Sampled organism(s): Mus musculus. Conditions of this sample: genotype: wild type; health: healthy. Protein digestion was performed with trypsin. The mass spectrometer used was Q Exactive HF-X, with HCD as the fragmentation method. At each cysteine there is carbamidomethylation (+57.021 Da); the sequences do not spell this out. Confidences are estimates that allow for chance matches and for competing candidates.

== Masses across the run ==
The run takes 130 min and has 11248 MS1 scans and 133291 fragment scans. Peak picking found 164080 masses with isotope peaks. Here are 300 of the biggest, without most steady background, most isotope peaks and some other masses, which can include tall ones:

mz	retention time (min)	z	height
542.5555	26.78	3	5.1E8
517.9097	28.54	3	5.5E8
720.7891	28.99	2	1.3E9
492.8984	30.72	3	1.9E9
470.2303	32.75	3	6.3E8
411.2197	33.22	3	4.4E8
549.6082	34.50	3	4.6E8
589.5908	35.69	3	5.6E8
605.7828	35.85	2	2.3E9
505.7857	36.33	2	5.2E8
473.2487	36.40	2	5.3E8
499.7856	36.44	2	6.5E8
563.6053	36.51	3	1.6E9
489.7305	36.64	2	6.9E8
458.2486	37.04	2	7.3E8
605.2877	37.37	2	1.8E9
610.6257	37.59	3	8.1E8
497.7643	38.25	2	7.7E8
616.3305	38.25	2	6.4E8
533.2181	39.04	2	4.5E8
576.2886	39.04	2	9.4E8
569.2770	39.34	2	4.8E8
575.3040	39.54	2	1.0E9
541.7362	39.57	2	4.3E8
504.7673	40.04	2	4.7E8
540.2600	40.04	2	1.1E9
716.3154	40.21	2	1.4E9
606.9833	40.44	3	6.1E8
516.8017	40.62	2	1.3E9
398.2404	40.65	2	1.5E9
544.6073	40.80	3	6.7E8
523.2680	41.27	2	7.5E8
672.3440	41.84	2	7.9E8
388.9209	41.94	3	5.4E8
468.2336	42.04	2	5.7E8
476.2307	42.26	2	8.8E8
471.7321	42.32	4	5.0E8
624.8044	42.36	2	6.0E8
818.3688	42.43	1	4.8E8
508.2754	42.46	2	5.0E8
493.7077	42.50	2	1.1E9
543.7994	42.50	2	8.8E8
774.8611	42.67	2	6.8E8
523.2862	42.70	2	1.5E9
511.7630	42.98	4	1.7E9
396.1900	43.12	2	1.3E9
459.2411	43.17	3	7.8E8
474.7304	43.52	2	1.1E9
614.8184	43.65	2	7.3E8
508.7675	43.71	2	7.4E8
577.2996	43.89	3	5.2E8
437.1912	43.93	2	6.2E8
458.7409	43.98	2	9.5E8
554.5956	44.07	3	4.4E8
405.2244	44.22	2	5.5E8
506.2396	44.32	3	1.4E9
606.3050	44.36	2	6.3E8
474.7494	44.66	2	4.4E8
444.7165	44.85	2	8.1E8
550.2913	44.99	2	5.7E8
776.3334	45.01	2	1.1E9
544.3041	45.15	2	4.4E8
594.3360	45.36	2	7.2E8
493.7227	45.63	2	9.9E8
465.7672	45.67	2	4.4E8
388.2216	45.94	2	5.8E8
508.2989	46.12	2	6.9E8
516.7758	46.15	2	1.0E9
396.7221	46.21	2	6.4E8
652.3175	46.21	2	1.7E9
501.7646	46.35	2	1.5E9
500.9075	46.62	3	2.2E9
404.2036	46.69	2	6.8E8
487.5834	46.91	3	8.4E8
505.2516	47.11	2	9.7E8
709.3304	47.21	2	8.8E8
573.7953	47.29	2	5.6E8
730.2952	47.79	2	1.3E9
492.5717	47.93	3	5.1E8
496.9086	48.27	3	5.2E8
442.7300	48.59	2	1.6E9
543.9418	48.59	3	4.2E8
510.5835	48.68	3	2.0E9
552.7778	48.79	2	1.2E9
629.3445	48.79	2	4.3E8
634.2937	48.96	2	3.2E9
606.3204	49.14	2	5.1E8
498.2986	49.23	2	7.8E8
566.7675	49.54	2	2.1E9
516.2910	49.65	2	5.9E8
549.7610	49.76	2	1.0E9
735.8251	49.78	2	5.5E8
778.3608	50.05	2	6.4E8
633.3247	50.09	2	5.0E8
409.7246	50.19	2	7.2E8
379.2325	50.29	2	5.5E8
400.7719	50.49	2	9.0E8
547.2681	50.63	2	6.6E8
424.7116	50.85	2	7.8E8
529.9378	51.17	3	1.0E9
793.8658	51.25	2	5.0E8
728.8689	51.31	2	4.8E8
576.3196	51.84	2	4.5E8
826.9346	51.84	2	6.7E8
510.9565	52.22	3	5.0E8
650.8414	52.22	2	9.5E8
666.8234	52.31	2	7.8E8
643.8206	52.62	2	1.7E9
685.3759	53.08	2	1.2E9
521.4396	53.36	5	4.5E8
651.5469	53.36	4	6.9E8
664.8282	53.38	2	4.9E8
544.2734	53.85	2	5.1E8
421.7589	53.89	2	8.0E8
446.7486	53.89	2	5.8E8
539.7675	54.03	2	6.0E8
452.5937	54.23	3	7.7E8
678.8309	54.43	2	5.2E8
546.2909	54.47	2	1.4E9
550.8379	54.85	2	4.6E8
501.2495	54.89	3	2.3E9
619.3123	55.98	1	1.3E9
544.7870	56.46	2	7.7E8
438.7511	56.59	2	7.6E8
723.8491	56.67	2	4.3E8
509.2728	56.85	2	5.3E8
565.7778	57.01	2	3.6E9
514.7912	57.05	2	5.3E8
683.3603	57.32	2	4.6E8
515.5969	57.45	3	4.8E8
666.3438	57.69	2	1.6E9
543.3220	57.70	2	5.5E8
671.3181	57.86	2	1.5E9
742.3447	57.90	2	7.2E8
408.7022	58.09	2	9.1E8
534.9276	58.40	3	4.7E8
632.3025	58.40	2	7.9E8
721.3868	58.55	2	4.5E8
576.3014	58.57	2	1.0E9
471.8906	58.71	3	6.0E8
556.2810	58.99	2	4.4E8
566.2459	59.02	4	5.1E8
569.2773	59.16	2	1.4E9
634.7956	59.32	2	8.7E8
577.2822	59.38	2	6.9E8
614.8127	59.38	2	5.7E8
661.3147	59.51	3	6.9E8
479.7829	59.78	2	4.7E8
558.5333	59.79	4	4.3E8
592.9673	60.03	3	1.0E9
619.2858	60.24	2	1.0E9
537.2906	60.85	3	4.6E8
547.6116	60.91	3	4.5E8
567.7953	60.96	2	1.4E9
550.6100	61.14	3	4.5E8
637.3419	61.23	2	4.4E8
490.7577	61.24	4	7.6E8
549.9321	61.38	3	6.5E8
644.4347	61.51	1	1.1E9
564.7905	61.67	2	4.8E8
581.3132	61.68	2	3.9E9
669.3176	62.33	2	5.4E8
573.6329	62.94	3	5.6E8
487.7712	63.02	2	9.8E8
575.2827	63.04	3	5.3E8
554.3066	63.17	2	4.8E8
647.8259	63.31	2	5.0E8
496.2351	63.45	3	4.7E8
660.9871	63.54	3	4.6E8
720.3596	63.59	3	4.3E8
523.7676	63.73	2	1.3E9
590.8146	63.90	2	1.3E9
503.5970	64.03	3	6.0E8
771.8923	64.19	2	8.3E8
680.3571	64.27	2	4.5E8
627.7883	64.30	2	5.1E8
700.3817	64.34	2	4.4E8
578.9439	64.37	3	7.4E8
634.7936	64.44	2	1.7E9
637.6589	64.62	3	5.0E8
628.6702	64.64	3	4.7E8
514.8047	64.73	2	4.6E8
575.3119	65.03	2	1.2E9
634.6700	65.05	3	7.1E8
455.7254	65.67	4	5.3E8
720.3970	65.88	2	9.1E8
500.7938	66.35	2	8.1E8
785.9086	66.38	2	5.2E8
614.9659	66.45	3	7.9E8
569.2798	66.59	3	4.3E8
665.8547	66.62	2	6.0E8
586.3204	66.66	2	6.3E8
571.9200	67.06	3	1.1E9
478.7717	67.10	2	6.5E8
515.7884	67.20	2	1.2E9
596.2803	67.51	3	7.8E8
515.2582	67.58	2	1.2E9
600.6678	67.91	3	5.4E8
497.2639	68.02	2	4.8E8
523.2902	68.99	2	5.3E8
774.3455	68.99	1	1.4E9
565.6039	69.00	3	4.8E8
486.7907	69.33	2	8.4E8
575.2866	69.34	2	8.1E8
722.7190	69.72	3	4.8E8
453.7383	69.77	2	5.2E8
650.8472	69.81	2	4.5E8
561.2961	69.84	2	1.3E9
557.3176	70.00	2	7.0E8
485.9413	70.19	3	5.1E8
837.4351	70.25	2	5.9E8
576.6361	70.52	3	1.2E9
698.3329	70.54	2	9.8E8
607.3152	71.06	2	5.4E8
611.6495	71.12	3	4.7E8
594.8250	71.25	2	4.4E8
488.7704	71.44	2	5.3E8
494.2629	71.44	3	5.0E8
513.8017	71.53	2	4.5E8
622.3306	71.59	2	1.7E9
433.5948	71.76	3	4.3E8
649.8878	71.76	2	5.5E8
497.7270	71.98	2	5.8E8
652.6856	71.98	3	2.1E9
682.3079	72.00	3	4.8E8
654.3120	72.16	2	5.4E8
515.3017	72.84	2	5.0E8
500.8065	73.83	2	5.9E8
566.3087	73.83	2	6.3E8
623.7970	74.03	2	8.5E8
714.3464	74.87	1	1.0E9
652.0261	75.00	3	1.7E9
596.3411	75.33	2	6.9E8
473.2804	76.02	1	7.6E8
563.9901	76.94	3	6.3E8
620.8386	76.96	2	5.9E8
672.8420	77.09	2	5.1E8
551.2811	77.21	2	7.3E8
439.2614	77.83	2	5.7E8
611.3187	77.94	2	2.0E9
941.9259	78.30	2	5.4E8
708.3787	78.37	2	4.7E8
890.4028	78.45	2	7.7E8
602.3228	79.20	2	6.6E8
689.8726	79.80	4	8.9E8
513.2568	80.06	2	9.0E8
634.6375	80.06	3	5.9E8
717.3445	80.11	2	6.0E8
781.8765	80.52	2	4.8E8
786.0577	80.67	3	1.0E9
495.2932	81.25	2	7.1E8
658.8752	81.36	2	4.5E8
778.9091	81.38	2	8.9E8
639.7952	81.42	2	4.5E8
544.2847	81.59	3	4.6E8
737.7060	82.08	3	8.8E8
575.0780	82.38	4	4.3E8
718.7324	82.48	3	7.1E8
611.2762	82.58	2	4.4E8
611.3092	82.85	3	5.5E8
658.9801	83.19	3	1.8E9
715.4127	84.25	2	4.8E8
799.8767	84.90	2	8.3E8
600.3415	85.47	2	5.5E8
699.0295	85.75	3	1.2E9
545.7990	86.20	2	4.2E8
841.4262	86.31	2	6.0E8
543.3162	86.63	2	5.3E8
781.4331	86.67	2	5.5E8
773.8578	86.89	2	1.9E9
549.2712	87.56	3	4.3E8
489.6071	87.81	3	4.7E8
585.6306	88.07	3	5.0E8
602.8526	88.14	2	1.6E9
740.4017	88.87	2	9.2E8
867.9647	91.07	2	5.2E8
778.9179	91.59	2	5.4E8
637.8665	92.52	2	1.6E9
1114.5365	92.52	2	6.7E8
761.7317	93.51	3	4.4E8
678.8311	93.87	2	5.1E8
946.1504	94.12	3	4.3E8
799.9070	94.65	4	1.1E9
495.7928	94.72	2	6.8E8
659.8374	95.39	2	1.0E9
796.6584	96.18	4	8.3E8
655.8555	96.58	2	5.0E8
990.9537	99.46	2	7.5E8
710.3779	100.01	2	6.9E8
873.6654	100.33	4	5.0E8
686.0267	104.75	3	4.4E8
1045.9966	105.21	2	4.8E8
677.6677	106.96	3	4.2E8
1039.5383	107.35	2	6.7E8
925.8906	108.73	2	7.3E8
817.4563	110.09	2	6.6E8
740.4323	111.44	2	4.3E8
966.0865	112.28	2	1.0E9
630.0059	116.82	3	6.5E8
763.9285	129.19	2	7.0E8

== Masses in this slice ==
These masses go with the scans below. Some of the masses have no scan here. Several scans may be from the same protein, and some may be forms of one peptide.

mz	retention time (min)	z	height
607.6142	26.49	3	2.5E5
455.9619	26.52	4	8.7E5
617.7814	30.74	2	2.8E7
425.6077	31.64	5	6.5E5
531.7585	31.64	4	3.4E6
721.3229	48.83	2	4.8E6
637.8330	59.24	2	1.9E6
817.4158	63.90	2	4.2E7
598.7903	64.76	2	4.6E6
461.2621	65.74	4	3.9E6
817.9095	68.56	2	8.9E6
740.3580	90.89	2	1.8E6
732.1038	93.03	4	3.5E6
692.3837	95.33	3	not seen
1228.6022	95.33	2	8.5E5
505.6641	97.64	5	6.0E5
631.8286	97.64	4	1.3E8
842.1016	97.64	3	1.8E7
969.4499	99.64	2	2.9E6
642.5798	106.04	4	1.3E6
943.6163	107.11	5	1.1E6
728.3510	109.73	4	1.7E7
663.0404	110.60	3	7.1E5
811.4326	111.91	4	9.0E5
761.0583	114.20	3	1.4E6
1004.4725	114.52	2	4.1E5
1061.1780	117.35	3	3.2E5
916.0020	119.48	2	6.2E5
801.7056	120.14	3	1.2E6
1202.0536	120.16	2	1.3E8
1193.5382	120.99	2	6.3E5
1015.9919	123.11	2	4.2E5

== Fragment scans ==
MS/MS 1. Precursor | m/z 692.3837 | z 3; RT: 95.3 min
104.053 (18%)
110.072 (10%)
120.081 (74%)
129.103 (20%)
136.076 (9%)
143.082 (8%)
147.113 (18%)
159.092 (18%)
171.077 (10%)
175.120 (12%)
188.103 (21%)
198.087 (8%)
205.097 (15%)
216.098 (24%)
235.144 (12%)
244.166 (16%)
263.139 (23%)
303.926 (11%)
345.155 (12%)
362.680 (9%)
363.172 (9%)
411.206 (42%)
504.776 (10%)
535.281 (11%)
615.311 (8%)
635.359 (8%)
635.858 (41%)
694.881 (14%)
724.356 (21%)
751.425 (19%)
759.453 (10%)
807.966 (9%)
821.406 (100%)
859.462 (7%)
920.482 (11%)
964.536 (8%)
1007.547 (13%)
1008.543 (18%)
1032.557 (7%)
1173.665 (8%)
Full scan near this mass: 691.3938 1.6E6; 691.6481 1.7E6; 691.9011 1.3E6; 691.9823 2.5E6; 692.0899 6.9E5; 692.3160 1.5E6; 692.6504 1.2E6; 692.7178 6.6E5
Explained peaks: 120.081 immonium F, 129.103 y1-H2O+, 147.113 y1+, 205.097 b2+, 694.881 y14++, 807.966 y16++, 964.536 y20++, 1032.557 y10+
Candidate: FGANAILGVSLAVCKAGAVEK (0.90)

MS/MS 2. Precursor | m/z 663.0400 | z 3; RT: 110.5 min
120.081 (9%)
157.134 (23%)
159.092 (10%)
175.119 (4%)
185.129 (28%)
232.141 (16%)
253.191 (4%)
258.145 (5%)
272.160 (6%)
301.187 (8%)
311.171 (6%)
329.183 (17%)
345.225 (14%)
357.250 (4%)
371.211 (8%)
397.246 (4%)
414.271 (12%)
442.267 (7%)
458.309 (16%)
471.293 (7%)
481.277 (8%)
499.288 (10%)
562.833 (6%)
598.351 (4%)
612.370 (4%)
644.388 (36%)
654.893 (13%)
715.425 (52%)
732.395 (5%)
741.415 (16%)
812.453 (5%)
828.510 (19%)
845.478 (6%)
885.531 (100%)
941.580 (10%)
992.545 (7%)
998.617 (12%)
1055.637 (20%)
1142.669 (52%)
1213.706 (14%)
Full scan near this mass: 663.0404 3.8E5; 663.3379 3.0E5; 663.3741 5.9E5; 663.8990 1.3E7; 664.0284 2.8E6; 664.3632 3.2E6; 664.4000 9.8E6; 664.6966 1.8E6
Explained peaks: 120.081 immonium F, 175.119 y1+, 471.293 y8++, 941.580 y8+
Candidate: AGEAVVLFQMPVSELLKR (0.60); else none of these (0.40)
Looks chimeric with: IASGLGLAWIIGR (2+, m/z 663.90): 185.129 b2+, 232.141 y2+, 272.160 b3+, 329.183 b4+, 345.225 y3+, 442.267 b5+, 458.309 y4+, 499.288 b6+, 612.370 b7+, 644.388 y5+, 715.425 y6+, 828.510 y7+, 885.531 y8+, 998.617 y9+, 1055.637 y10+, 1142.669 y11+, 1213.706 y12+

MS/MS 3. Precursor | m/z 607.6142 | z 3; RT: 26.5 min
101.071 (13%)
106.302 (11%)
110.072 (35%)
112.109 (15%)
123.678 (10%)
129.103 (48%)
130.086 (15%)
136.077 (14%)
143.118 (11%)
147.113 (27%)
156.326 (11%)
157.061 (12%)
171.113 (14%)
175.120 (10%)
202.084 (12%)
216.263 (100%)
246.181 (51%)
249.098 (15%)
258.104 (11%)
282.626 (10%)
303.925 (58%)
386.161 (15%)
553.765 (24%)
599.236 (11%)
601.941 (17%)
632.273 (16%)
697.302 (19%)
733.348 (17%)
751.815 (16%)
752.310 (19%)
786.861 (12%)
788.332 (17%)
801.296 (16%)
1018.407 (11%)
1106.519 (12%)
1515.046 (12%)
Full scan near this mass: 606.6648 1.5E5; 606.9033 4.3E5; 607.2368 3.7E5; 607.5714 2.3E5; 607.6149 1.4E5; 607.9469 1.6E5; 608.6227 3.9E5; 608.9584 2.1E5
Explained peaks: 101.071 immonium Q, 110.072 immonium H, 129.103 y1-H2O+, 130.086 y1-NH3+, 147.113 y1+, 246.181 y2+, 249.098 b2+, 258.104 b4++, 386.161 b3+, 599.236 b10++, 601.941 prec-NH3+++, 786.861 y13++, 788.332 b13++, 801.296 b7+
Candidate: [-17.0265]-QHHEDGNHQMLHQVK (0.99)

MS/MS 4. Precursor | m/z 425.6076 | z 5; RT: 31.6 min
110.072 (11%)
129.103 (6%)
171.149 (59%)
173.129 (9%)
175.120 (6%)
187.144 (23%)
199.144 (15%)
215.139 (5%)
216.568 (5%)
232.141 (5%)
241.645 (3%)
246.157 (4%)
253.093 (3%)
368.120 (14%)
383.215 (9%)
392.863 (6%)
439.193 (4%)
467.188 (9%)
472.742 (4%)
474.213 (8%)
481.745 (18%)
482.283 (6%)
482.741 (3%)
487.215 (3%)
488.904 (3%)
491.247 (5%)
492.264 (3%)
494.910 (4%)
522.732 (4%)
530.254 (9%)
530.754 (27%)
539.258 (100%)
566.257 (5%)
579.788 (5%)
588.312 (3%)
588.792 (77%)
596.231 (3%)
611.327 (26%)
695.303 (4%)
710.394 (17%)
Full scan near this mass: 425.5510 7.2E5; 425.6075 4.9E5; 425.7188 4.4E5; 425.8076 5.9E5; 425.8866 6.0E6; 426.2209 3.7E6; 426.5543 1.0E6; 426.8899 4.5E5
Explained peaks: 110.072 immonium H, 175.120 y1+, 482.741 y9-NH3++, 487.215 b8++, 491.247 y9++, 522.732 b9++, 588.312 y5+
Candidate: KREEDEEGAVNAAHQGEVR (0.90)
Looks chimeric with: VVDDHVEVHAR (3+, m/z 425.89): 199.144 b2+, 246.157 y2+, 383.215 y3+, 482.283 y4+, 566.257 b5+, 611.327 y5+, 710.394 y6+

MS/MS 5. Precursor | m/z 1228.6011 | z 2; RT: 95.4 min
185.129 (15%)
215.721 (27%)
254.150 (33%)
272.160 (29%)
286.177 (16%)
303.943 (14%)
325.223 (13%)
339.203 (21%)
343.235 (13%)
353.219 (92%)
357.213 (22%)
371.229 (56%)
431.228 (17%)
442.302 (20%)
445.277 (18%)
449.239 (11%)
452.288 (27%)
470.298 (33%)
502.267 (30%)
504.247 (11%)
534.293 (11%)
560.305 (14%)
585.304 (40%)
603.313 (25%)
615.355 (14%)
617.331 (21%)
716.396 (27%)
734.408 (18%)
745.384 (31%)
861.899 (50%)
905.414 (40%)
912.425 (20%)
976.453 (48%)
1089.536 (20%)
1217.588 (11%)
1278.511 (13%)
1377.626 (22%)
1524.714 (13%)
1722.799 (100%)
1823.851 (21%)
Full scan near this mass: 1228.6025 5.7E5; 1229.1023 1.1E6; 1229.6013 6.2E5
Explained peaks: 185.129 b2+, 254.150 b3-H2O+, 272.160 b3+, 286.177 int(SVV), 343.235 a4+, 353.219 b4-H2O+, 371.229 b4+, 442.302 a5+, 445.277 y4+, 449.239 int(SVVY), 452.288 b5-H2O+, 470.298 b5+, 560.305 y5+, 615.355 b6-H2O+, 716.396 b7-H2O+, 734.408 b7+, 745.384 y7+, 861.899 y15++, 905.414 y8+, 912.425 y16++, 976.453 y9+, 1089.536 y10+, 1217.588 y11+, 1377.626 y12+, 1722.799 y15+, 1823.851 y16+
Candidate: ALSVVYTPTFCQLACGQDGQLK (0.99)

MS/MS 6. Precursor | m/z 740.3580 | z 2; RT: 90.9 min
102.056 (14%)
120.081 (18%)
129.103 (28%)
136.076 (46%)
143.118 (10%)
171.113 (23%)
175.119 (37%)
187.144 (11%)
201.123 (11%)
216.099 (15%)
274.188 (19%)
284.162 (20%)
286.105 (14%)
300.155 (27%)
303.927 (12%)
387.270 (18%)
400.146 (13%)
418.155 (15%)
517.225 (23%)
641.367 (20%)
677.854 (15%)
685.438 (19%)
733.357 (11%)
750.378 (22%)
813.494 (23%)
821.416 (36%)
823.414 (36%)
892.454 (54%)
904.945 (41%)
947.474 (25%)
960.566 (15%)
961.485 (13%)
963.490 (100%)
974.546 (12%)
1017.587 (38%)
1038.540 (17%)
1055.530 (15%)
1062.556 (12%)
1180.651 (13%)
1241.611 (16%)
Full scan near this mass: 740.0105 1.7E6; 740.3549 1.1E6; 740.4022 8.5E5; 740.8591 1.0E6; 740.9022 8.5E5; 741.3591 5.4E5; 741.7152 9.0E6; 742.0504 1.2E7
Explained peaks: 102.056 immonium E, 120.081 immonium F, 175.119 y1+, 216.099 int(TN), 274.188 y2+, 286.105 b3-H2O+, 400.146 b4-H2O+, 418.155 b4+, 517.225 b5+, 733.357 y6-NH3+, 750.378 y6+, 821.416 y7+, 892.454 y8+, 963.490 y9+, 1062.556 y10+
Candidate: DSTNVAAAFEEAVR (0.99)
Looks chimeric with: LGEYGFQNAILVR (2+, m/z 740.40): 171.113 b2+, 300.155 b3+, 387.270 y3+, 685.438 y6+, 813.494 y7+, 960.566 y8+, 1017.587 y9+, 1180.651 y10+

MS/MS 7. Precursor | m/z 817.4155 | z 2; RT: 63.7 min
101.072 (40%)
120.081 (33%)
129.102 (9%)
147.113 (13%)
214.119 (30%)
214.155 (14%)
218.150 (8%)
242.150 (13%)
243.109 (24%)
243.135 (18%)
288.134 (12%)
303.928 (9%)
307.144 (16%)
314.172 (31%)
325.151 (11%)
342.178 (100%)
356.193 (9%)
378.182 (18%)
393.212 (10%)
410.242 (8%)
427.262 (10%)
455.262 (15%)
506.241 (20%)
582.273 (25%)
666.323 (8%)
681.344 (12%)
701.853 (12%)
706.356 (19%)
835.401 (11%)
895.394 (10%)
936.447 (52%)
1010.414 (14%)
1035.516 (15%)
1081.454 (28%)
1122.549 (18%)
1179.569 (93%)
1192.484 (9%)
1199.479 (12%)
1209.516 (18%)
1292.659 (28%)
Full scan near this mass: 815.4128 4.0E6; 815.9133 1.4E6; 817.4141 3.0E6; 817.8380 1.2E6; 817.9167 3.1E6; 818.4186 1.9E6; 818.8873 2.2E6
Explained peaks: 101.072 immonium Q, 129.102 y1-H2O+, 147.113 y1+, 214.119 b2+, 214.155 int(QI-CO), 242.150 int(QI), 243.109 int(NQ), 307.144 y2+, 325.151 b3-NH3+, 342.178 b3+, 356.193 int(NQI), 378.182 y3+, 455.262 b4+, 506.241 y4+, 701.853 y13-H2O++, 706.356 y6+, 835.401 y7+, 936.447 y8+, 1035.516 y9+, 1122.549 y10+, 1179.569 y11+, 1292.659 y12+
Candidate: VNQIGSVTESLQACK (0.50); else VNQIGSVTESIQACK (0.50)
The I/L forms fit the peaks equally well.

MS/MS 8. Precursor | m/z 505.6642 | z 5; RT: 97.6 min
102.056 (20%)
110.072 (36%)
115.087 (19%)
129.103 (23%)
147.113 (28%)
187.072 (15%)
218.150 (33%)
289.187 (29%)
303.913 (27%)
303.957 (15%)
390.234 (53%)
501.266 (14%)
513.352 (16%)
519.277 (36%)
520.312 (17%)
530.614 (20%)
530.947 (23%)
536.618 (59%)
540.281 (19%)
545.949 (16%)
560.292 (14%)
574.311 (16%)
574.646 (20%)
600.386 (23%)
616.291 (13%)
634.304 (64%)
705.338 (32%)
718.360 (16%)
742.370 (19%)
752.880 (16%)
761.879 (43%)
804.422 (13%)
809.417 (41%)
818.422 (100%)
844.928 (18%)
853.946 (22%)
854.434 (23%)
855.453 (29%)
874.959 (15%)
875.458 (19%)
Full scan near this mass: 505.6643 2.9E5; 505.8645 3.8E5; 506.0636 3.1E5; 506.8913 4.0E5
Explained peaks: 102.056 immonium E, 110.072 immonium H, 129.103 y1-H2O+, 147.113 y1+, 187.072 int(AD), 218.150 y2+, 289.187 y3+, 390.234 y4+, 501.266 y5-H2O+, 519.277 y5+, 545.949 b14+++, 616.291 y6-H2O+, 634.304 y6+, 705.338 y7+, 718.360 b12++, 742.370 b6+, 752.880 b13-H2O++, 761.879 b13++, 809.417 b14-H2O++, 818.422 b14++, 855.453 b7+, 874.959 b15++, 875.458 b15++ 13C
Candidate: DRVLEELHKAEDSLLAADETAAK (0.99)

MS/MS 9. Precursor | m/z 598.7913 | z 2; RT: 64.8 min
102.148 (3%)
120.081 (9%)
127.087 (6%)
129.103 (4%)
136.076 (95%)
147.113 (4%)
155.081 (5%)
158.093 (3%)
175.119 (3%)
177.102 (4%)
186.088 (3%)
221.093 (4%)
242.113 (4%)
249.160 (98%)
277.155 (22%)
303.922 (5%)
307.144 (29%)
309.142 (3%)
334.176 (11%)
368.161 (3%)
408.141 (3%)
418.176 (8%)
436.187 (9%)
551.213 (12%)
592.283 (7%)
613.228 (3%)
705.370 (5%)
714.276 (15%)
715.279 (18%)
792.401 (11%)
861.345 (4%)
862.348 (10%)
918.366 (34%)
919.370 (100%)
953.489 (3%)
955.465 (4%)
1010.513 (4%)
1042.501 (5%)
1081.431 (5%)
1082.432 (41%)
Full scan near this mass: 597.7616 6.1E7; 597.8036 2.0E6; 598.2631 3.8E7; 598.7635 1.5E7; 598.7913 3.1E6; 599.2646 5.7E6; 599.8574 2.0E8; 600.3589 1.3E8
Explained peaks: 127.087 a2+, 136.076 immonium Y, 155.081 b2+, 158.093 y1-NH3+, 175.119 y1+, 242.113 b3+, 592.283 y5+, 705.370 y6+, 792.401 y7+, 955.465 y8+, 1042.501 y9+
Candidate: GPSYSLSGSWR (0.90)

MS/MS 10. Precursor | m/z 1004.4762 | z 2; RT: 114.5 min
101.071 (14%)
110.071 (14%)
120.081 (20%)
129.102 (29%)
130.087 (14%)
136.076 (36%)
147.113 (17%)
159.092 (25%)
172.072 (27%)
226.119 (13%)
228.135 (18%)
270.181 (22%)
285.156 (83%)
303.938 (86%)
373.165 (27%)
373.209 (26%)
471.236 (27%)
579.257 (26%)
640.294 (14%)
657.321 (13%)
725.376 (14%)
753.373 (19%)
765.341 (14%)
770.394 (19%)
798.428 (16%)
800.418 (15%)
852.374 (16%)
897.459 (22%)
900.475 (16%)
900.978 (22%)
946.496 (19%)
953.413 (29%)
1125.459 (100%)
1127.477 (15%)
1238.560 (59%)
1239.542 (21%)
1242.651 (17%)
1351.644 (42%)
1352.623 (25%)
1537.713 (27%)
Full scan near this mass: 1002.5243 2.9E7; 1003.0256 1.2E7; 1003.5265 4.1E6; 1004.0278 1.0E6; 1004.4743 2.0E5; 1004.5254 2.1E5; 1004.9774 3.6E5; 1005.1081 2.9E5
Explained peaks: 129.102 y1-H2O+, 130.087 y1-NH3+, 147.113 y1+, 159.092 immonium W, 172.072 b2+, 285.156 b3+, 373.165 int(WW), 471.236 b4+, 579.257 y6+, 640.294 b5-NH3+, 657.321 b5+, 753.373 b6-NH3+, 765.341 y7+, 770.394 b6+, 852.374 y8+, 953.413 y9+, 1125.459 y11+, 1238.560 y12+, 1351.644 y13+, 1537.713 y14+
Candidate: NGIWWLIGDTSWGSGCAK (0.99)

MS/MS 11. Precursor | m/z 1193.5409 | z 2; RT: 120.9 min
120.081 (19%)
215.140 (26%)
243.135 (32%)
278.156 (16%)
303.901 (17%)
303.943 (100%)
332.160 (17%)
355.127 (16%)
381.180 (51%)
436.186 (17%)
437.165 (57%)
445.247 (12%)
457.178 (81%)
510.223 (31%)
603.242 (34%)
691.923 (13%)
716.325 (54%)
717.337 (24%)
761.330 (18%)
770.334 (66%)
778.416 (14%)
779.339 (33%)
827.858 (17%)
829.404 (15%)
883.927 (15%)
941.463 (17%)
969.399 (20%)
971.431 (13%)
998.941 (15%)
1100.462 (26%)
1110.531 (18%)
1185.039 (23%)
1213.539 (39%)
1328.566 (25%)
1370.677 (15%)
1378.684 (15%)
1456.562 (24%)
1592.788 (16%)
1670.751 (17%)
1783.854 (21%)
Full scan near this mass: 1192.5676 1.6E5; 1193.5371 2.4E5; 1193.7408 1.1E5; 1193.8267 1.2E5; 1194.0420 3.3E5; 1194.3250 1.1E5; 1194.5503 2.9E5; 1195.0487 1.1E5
Explained peaks: 215.140 int(TL), 243.135 int(LE), 355.127 b3-H2O+, 457.178 y4-NH3+, 603.242 y5+, 716.325 y6+, 770.334 b13-H2O++, 779.339 b13++, 829.404 y7+, 969.399 b8+, 1100.462 b9+, 1185.039 prec-NH3++, 1213.539 b10+, 1328.566 b11+, 1670.751 b14+, 1783.854 b15+
Candidate: EENLSMHQMLDQTLLELN[-17.0265]NM (0.20); else EENLSMHQMLDQTLLELNN[-17.0265]M (0.20); else none of these (0.60)
The fragments leave the site open.

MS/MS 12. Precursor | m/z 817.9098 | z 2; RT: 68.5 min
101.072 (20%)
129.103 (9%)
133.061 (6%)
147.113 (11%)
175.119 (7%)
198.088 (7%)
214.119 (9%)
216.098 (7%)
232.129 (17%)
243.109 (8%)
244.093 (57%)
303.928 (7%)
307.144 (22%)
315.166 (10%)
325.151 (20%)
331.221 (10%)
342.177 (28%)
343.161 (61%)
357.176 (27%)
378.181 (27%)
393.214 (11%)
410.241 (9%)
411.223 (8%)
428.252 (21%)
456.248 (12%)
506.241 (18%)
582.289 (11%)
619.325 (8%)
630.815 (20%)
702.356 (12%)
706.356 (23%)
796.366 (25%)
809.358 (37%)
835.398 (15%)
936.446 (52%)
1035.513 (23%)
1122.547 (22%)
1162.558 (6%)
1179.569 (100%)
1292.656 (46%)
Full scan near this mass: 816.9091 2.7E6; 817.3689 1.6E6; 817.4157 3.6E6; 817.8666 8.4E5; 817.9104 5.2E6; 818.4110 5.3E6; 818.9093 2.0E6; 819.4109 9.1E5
Explained peaks: 101.072 immonium Q, 129.103 y1-H2O+, 147.113 y1+, 216.098 int(N[+0.9840]Q-CO), 244.093 int(N[+0.9840]Q), 307.144 y2+, 315.166 a3+, 325.151 b3-H2O+, 343.161 b3+, 357.176 int(N[+0.9840]QI), 378.181 y3+, 428.252 a4+, 456.248 b4+, 506.241 y4+, 582.289 b6-H2O+, 619.325 y5+, 706.356 y6+, 835.398 y7+, 936.446 y8+, 1035.513 y9+, 1122.547 y10+, 1179.569 y11+, 1292.656 y12+
Candidate: VN[+0.9840]QIGSVTESLQACK (0.60); else VNQ[+0.9840]IGSVTESLQACK (0.20); else VNQ[+0.9840]IGSVTESIQACK (0.20)

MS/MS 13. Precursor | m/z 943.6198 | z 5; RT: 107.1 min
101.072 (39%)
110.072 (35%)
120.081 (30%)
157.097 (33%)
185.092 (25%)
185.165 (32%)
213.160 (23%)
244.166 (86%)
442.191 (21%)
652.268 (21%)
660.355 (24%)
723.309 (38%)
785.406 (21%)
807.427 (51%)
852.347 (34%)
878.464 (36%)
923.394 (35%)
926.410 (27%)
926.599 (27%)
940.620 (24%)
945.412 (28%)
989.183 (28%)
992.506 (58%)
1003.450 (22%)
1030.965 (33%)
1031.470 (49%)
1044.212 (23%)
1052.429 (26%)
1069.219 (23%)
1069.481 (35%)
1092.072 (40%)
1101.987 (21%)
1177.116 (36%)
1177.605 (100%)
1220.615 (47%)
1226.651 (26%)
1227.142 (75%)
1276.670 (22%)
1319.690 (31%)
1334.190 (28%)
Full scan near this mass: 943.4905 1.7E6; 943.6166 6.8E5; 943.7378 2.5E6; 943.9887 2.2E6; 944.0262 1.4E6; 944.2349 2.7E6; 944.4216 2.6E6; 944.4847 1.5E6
Explained peaks: 101.072 immonium Q, 110.072 immonium H, 120.081 immonium F, 157.097 a2+, 185.092 b2+, 442.191 b4+, 652.268 y5+, 723.309 y6+, 852.347 y7+, 923.394 y8+, 1030.965 y18++, 1031.470 y18++ 13C, 1052.429 y9+
Candidate: SPQETYDVYCYVDHLDGDVFHITAPSKFTFEEAEAECTSR (0.60); else none of these (0.40)

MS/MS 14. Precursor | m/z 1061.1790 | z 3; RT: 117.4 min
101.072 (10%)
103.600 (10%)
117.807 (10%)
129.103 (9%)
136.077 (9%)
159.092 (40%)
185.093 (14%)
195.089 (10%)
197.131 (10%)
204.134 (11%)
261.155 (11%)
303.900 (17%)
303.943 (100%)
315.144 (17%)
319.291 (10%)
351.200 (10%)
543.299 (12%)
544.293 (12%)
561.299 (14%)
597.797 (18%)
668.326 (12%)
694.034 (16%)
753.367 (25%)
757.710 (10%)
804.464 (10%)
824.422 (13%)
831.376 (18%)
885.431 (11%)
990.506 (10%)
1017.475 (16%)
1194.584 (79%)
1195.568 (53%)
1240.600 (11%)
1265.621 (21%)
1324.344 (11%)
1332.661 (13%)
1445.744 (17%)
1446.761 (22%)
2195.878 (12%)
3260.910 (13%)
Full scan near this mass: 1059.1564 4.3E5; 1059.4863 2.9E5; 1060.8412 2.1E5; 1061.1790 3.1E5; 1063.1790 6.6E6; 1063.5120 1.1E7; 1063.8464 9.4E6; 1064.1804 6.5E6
Explained peaks: 101.072 immonium Q, 129.103 y1-H2O+, 136.077 immonium Y, 159.092 immonium W, 195.089 b2+, 204.134 y2+, 261.155 y3+, 597.797 y11++, 668.326 b7+, 753.367 y7+, 824.422 y8+, 831.376 b8+, 1017.475 b9+, 1194.584 y11+, 1240.600 b11-H2O+, 1265.621 y12+
Candidate: GHTMGALYWQLNDIWQAPSWASLEYGGK picked at isotope +2 (0.85); else none of these (0.15)

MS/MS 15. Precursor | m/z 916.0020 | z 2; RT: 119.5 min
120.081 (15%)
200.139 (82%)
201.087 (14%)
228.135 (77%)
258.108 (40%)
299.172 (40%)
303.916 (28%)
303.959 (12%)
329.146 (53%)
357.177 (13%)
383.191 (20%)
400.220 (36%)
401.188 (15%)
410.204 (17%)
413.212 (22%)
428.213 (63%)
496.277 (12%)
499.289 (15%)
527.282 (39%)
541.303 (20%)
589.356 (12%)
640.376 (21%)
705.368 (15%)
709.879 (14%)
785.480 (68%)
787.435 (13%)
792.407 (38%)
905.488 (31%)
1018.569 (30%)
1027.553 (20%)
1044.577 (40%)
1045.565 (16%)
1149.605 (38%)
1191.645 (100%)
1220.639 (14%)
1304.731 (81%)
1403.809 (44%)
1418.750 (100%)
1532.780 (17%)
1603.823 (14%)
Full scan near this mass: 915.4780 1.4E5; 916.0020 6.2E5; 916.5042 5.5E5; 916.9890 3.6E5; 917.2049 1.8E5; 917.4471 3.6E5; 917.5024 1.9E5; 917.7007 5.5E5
Explained peaks: 120.081 immonium F, 201.087 int(EA), 258.108 b3+, 329.146 b4+, 357.177 int(GEAV), 400.220 a5+, 410.204 b5-H2O+, 428.213 b5+, 499.289 a6+, 527.282 b6+, 589.356 y5+, 785.480 y7+, 787.435 b8+, 1027.553 y9-NH3+, 1044.577 y9+, 1191.645 y10+, 1304.731 y11+, 1403.809 y12+
Candidate: AGEAVVLFQMPVSELLK (0.90)
Looks chimeric with: NIANPTAMLLSATNMLR (2+, m/z 915.98): 228.135 b2+, 299.172 b3+, 413.212 b4+, 705.368 y6+, 792.407 y7+, 905.488 y8+, 1018.569 y9+, 1149.605 y10+, 1418.750 y13+, 1603.823 y15+

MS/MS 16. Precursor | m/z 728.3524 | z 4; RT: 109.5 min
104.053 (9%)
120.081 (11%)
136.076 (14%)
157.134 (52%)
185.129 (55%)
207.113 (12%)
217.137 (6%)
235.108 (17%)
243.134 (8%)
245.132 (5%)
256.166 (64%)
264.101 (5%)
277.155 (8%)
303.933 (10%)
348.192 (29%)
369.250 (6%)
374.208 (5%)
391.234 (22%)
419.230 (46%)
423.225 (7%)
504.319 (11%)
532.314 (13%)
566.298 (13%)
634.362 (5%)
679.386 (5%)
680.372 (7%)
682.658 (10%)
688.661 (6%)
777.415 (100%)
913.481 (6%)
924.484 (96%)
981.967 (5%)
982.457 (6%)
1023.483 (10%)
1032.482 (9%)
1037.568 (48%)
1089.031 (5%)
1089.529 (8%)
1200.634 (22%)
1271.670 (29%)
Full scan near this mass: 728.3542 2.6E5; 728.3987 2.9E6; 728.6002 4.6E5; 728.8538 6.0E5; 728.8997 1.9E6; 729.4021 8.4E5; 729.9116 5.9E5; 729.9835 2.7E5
Explained peaks: 104.053 immonium M, 264.101 y2+, 688.661 b18+++, 981.967 b17++, 1023.483 b18-H2O++, 1032.482 b18++, 1089.031 b19++, 1089.529 b19++ 13C
Candidate: VAHAKEENLSMHQMLDQTLLELN[+0.9840]NM (0.25); else VAHAKEENLSMHQMLDQTLLELNNM picked at isotope +1 (0.10); else VAHAKEEN[+0.9840]LSMHQMLDQTLLELNNM (0.05); else VAHAKEENLSMHQMLDQTLLELNN[+0.9840]M (0.05); else none of these (0.55)

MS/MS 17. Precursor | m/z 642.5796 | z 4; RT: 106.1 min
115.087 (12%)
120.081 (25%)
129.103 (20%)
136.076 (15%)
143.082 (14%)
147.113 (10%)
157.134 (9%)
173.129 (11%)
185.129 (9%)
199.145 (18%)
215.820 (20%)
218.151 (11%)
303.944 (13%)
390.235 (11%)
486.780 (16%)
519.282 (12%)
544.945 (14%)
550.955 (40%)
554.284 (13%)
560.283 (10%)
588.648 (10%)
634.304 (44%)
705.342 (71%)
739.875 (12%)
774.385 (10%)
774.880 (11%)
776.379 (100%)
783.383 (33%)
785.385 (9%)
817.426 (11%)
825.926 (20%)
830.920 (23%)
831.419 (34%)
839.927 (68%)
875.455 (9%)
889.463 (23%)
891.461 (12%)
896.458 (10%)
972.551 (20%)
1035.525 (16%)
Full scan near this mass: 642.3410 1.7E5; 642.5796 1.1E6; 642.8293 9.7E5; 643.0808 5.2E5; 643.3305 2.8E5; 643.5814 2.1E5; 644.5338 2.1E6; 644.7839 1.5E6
Explained peaks: none made
Candidate: no confident match

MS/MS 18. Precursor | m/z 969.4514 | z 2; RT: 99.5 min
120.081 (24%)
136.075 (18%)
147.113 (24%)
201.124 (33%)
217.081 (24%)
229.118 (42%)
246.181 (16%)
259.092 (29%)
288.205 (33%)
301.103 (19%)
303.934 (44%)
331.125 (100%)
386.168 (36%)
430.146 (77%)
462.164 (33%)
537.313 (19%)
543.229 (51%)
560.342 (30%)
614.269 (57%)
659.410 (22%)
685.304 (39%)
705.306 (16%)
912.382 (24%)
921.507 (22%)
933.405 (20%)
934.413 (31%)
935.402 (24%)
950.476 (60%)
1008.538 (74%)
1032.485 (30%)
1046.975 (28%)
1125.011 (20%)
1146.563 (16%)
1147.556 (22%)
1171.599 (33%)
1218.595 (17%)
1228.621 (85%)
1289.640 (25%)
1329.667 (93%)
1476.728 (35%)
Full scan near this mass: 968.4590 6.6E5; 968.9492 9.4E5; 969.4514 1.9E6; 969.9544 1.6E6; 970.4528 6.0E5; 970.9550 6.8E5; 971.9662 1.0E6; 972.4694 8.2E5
Explained peaks: 120.081 immonium F, 136.075 immonium Y, 147.113 y1+, 201.124 int(VT), 217.081 b2+, 246.181 y2+, 331.125 b3+, 462.164 b4+, 560.342 y5+, 659.410 y6+, 921.507 y8+, 1008.538 y9+, 1171.599 y10+, 1228.621 y11+, 1329.667 y12+, 1476.728 y13+
Candidate: TDNMFTGYSFDVTNVVK (0.99)

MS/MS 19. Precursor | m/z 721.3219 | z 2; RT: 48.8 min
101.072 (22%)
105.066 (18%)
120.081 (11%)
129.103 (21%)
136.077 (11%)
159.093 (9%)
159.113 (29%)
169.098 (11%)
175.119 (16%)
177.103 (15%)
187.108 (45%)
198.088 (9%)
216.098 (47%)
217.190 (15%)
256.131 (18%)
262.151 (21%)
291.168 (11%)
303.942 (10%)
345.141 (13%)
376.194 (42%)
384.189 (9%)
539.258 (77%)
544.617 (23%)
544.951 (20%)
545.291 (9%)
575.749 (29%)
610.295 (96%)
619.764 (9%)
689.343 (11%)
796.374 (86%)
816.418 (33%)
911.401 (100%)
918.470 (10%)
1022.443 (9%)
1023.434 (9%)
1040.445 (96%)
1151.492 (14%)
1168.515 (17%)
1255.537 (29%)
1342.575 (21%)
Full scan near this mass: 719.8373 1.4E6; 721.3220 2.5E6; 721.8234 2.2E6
Explained peaks: 101.072 immonium Q, 136.077 immonium Y, 159.093 immonium W, 159.113 a2+, 169.098 b2-H2O+, 175.119 y1+, 187.108 b2+, 198.088 int(SQ-H2O), 216.098 int(SQ), 256.131 b3-H2O+, 262.151 y2+, 345.141 int(SQE), 376.194 y3+, 384.189 b4-H2O+, 539.258 y4+, 575.749 y9-H2O++, 610.295 y5+, 619.764 y10-NH3++, 796.374 y6+, 911.401 y7+, 1022.443 y8-H2O+, 1040.445 y8+, 1255.537 y10+, 1342.575 y11+
Candidate: VSSQEDWAYNSR (0.99)

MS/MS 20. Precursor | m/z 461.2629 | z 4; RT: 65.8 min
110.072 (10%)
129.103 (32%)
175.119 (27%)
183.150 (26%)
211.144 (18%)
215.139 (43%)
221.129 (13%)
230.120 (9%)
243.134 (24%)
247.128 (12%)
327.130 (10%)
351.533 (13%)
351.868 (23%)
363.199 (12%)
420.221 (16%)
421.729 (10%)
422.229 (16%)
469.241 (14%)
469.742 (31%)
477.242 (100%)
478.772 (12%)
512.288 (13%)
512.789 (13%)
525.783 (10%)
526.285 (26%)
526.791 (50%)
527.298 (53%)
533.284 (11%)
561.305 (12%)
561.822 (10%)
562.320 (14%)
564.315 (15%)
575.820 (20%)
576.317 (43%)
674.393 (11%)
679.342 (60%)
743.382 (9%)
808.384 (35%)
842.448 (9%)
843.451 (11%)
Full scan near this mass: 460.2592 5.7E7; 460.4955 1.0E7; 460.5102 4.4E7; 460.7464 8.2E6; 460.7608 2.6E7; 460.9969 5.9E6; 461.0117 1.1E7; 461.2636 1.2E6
Explained peaks: 110.072 immonium H, 175.119 y1+, 230.120 y5-H2O++, 363.199 y3+, 420.221 y4+, 477.242 y5+, 576.317 y6+
Candidate: MDKAKIHDIVLVGGSTR picked at isotope +2 (0.90)

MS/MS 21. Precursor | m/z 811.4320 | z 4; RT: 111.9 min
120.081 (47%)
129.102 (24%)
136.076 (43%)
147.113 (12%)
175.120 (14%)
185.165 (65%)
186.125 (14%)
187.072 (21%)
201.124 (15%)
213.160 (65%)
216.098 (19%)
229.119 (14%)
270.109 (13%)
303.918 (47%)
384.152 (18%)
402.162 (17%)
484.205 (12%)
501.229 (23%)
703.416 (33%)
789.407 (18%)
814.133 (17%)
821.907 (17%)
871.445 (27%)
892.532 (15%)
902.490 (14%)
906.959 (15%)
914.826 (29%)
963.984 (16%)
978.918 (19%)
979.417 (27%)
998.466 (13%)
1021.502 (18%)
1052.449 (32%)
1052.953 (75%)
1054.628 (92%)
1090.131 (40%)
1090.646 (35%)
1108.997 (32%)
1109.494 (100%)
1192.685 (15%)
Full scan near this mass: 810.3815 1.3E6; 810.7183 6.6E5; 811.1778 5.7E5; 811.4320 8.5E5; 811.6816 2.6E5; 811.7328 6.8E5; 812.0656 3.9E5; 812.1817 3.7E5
Explained peaks: 120.081 immonium F, 129.102 y1-H2O+, 147.113 y1+, 187.072 b2+, 201.124 y2-NH3+, 270.109 b3-H2O+, 384.152 b4-H2O+, 402.162 b4+, 484.205 b5-NH3+, 501.229 b5+, 703.416 y19+++, 814.133 y23+++, 892.532 y16++, 1054.628 y19++, 1090.131 y20++
Candidate: DATNVGDEGGFAPNILENKEALELLKTAIAK picked at isotope +1 (0.90)

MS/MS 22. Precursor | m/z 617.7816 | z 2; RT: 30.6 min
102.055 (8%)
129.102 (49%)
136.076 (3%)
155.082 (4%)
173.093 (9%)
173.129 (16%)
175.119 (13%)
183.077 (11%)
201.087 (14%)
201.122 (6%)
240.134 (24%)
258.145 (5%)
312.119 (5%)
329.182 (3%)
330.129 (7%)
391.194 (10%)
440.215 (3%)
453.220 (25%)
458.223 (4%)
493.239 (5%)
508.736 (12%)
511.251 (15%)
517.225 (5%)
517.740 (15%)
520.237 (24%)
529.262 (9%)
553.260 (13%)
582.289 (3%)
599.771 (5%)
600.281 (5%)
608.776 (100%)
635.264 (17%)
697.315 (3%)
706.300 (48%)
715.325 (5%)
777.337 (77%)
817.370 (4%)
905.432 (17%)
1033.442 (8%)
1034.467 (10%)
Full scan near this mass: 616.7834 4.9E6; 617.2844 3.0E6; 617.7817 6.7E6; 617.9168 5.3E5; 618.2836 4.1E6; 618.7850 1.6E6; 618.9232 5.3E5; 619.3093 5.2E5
Explained peaks: 102.055 a1+, 173.093 a2+, 175.119 y1+, 183.077 b2-H2O+, 201.087 b2+, 312.119 b3-H2O+, 330.129 b3+, 391.194 y3+, 453.220 y7++, 508.736 y8-H2O++, 517.740 y8++, 520.237 y4+, 553.260 y9++, 608.776 prec-H2O++, 697.315 b6-H2O+, 715.325 b6+, 905.432 y7+, 1034.467 y8+
Candidate: EAERTQESER (0.40); else EARETQESER (0.30); else none of these (0.30)
Two adjacent residues could be the other way round.

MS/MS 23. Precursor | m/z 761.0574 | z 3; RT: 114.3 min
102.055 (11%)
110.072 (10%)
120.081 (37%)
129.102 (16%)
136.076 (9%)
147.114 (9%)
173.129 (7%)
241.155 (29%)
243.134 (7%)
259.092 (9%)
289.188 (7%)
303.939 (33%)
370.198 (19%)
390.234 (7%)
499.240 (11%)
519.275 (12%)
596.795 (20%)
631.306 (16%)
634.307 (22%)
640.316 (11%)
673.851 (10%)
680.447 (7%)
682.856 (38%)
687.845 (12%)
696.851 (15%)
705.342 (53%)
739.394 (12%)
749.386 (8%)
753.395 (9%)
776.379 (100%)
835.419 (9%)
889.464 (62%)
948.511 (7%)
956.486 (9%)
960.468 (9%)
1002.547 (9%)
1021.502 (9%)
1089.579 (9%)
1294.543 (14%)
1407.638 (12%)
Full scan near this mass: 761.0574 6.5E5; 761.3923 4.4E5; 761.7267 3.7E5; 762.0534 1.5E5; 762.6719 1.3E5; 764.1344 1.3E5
Against scan 8, the neutral mass is about 243.13 Da lighter. The peaks in common include scan 8's y1+, y3+, y4+, y5+, y6+ and y7+. Shifted by that mass, divided by the ion's charge: scan 8's b6+ to 499.240 (b4+ here), b12++ to 596.795 (b10++ here), b13++ to 640.316 (b11++ here), b14++ to 696.851 (b12++ here), b15++ to 753.395 (b13++ here).
Explained peaks: 102.055 immonium E, 110.072 immonium H, 129.102 y1-H2O+, 147.114 y1+, 241.155 b2+, 243.134 int(LE), 259.092 int(EE), 289.188 y3+, 370.198 b3+, 390.234 y4+, 499.240 b4+, 519.275 y5+, 596.795 b10++, 631.306 b11-H2O++, 634.307 y6+, 640.316 b11++, 687.845 b12-H2O++, 696.851 b12++, 705.342 y7+, 749.386 b6+, 753.395 b13++, 776.379 y8+, 835.419 y16++, 889.464 y9+, 948.511 b8+, 956.486 y18++, 1002.547 y10+, 1089.579 y11+
Candidate: [+27.9949]-VLEELHKAEDSLLAADETAAK (0.85); else none of these (0.15)

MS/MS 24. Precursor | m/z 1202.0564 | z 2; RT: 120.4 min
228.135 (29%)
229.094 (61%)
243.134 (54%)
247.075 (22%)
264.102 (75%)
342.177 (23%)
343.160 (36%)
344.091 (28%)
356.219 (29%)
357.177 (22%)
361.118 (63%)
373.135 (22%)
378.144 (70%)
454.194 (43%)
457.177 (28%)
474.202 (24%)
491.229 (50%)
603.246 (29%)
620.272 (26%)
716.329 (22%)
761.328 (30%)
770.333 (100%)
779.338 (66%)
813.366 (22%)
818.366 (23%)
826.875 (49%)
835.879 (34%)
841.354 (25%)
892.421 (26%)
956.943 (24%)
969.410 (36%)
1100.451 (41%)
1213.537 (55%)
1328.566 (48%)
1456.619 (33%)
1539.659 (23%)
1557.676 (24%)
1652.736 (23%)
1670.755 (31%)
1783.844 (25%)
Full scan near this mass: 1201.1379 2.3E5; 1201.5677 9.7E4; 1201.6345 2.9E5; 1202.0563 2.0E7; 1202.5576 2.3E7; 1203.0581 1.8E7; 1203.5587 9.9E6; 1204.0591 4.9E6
Explained peaks: 228.135 int(NL), 229.094 int(NN), 243.134 int(LE), 247.075 y2-NH3+, 264.102 y2+, 342.177 int(LNN), 356.219 int(LLE), 357.177 int(ENL), 361.118 y3-NH3+, 373.135 b3+, 378.144 y3+, 474.202 y4-NH3+, 491.229 y4+, 603.246 y5-NH3+, 620.272 y5+, 716.329 y6-NH3+, 770.333 b13-H2O++, 779.338 b13++, 826.875 b14-H2O++, 835.879 b14++, 841.354 b7+, 892.421 b15++, 956.943 b16++, 969.410 b8+, 1100.451 b9+, 1213.537 b10+, 1328.566 b11+, 1456.619 b12+, 1539.659 b13-H2O+, 1557.676 b13+, 1652.736 b14-H2O+, 1670.755 b14+, 1783.844 b15+
Candidate: EENLSMHQMLDQTLLELNNM (0.99)

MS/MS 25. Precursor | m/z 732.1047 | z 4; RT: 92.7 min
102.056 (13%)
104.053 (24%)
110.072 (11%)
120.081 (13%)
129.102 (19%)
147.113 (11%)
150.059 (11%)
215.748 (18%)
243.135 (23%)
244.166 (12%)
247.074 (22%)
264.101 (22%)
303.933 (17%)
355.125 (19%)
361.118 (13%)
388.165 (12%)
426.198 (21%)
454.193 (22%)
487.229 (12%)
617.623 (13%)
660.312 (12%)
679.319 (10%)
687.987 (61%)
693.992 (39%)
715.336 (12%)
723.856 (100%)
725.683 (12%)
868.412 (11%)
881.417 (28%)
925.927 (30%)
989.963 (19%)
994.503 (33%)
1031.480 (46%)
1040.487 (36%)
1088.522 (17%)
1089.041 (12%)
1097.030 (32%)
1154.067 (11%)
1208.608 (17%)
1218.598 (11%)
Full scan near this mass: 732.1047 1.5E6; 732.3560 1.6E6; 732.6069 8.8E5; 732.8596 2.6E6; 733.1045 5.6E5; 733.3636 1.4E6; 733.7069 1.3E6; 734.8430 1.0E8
Explained peaks: 102.056 immonium E, 104.053 immonium M, 110.072 immonium H, 150.059 y1+, 243.135 int(LE), 247.074 y2-NH3+, 264.101 y2+, 361.118 y3-NH3+, 617.623 b16+++, 660.312 b17+++, 693.992 b18+++, 715.336 y6-H2O+, 868.412 b15++, 925.927 b16++, 989.963 b17++, 1031.480 b18-H2O++, 1040.487 b18++, 1088.522 b19-NH3++, 1097.030 b19++
Candidate: VAHAKEENLSMHQM[+15.9949]LDQTLLELNNM (0.45); else VAHAKEENLSM[+15.9949]HQMLDQTLLELNNM (0.45)
The fragments leave the site open.

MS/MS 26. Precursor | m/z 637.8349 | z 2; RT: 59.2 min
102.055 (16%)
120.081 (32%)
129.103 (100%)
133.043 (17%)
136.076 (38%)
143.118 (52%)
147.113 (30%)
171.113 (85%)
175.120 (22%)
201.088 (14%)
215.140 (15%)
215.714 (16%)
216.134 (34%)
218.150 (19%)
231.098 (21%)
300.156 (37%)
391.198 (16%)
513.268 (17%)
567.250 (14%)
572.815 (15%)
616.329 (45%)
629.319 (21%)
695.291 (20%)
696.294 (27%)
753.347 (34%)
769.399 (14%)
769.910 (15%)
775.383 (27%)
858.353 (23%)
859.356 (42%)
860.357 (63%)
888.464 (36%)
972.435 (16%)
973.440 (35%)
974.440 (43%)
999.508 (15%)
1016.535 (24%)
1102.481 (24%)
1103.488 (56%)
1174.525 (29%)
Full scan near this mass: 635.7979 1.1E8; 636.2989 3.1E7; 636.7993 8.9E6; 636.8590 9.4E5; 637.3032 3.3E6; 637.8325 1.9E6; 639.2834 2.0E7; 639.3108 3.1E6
Explained peaks: 102.055 immonium E, 129.103 y1-H2O+, 147.113 y1+, 218.150 y2+, 629.319 b5+, 775.383 y7+, 888.464 y8+, 999.508 y9-NH3+, 1016.535 y9+
Candidate: SK[+43.0058]QLEEDIAAK (0.50); else [+43.0058]-SKQLEEDIAAK (0.35); else none of these (0.15)
The fragments leave the site open.

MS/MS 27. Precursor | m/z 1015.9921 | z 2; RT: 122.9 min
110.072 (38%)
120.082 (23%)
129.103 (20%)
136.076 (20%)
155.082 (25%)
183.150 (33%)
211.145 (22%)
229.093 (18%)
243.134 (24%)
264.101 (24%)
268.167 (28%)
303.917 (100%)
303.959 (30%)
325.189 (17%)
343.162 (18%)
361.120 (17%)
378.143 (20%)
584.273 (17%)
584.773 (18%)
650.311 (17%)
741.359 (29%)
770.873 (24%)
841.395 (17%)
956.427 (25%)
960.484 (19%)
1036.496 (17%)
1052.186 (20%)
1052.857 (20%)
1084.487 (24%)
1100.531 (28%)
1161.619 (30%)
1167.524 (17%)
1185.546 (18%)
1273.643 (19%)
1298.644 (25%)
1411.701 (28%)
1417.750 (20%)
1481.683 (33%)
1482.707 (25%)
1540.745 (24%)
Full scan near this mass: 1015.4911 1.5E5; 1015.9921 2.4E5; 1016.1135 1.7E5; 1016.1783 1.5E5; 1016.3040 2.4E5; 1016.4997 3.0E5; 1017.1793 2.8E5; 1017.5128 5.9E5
Compared with scan 24, the neutral mass is about 372.13 Da lighter. The peaks in common include scan 24's y2+ and y3+. Moved by the same mass: scan 24's b10+ to 841.395 (b7+ here), b11+ to 956.427 (b8+ here), b12+ to 1084.487 (b9+ here), b13+ to 1185.546 (b10+ here), b15+ to 1411.701 (b12+ here).
Explained peaks: 110.072 immonium H, 264.101 y2+, 361.120 y3-NH3+, 378.143 y3+, 584.273 b10-H2O++, 584.773 b10-H2O++ 13C, 770.873 b13++, 841.395 b7+, 956.427 b8+, 1084.487 b9+, 1167.524 b10-H2O+, 1185.546 b10+, 1411.701 b12+, 1540.745 b13+
Candidate: LSMHQMLDQTLLELNNM (0.99)

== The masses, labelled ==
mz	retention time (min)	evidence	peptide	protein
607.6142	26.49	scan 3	[-17.0265]-QHHEDGNHQMLHQVK	Manba
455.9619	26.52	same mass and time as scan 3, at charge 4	[-17.0265]-QHHEDGNHQMLHQVK	Manba
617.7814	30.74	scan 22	EAERTQESER (only a guess)	-
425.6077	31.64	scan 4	KREEDEEGAVNAAHQGEVR	a variant or close relative of Vcan
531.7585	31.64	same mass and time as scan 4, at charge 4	KREEDEEGAVNAAHQGEVR	a variant or close relative of Vcan
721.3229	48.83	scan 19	VSSQEDWAYNSR	Manba
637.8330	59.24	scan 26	SK[+43.0058]QLEEDIAAK (site uncertain)	Tpm1
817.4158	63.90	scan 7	VNQIGSVTESLQACK (I or L uncertain)	Eno1 (or a close relative)
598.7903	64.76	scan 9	GPSYSLSGSWR	Manba
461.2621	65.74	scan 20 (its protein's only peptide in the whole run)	MDKAKIHDIVLVGGSTR picked at isotope +2	Hspa1l (rests on one peptide)
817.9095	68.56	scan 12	VN[+0.9840]QIGSVTESLQACK (site uncertain)	Eno1 (or a close relative)
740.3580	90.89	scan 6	DSTNVAAAFEEAVR	Rab9a
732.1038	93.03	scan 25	VAHAKEENLSMHQM[+15.9949]LDQTLLELNNM (site uncertain)	Tpm1
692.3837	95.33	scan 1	FGANAILGVSLAVCKAGAVEK	Eno1
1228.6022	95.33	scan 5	ALSVVYTPTFCQLACGQDGQLK	Raver1
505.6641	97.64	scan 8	DRVLEELHKAEDSLLAADETAAK	Tpm1
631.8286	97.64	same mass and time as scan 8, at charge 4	DRVLEELHKAEDSLLAADETAAK	Tpm1
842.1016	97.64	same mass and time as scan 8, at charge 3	DRVLEELHKAEDSLLAADETAAK	Tpm1
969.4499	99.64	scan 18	TDNMFTGYSFDVTNVVK	a variant or close relative of Manba
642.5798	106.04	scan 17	unassigned	-
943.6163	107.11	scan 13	SPQETYDVYCYVDHLDGDVFHITAPSKFTFEEAEAECTSR (uncertain)	Vcan, if the peptide is right
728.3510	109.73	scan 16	VAHAKEENLSMHQMLDQTLLELN[+0.9840]NM (only a guess)	Tpm1, if the peptide is right
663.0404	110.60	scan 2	AGEAVVLFQMPVSELLKR (uncertain)	Manba, if the peptide is right
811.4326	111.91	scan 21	DATNVGDEGGFAPNILENKEALELLKTAIAK picked at isotope +1	Eno1
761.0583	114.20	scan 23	[+27.9949]-VLEELHKAEDSLLAADETAAK	Tpm1
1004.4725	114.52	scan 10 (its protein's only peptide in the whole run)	NGIWWLIGDTSWGSGCAK	Tmprss2 (rests on one peptide)
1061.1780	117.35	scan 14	GHTMGALYWQLNDIWQAPSWASLEYGGK picked at isotope +2	Manba
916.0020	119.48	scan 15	AGEAVVLFQMPVSELLK	Manba
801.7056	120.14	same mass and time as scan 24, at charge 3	EENLSMHQMLDQTLLELNNM	Tpm1
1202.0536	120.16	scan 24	EENLSMHQMLDQTLLELNNM	Tpm1
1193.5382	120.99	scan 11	EENLSMHQMLDQTLLELN[-17.0265]NM (only a guess)	Tpm1, if the peptide is right
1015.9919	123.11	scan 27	LSMHQMLDQTLLELNNM	Tpm1

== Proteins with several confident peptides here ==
- Scans 1, 7, 12 and 21: 3 peptides of Alpha-enolase (Eno1, P17182). These scans cover residues 106-126, 203-233 and 344-358 of its 434 residues. 1 of the peptides could also come from a close relative.
- Scans 3, 9, 14, 15, 18 and 19: 6 peptides of Beta-mannosidase (Manba, Q8K2I4) or of its close relatives. Scan 2 may belong here too.
- Scans 8, 23, 24, 25, 26 and 27: 6 peptides of Tropomyosin 1, alpha (Tpm1, F8WID5). These scans cover residues 36-46, 58-80 and 302-326 of its 326 residues. Scans 11 and 16 may belong here too.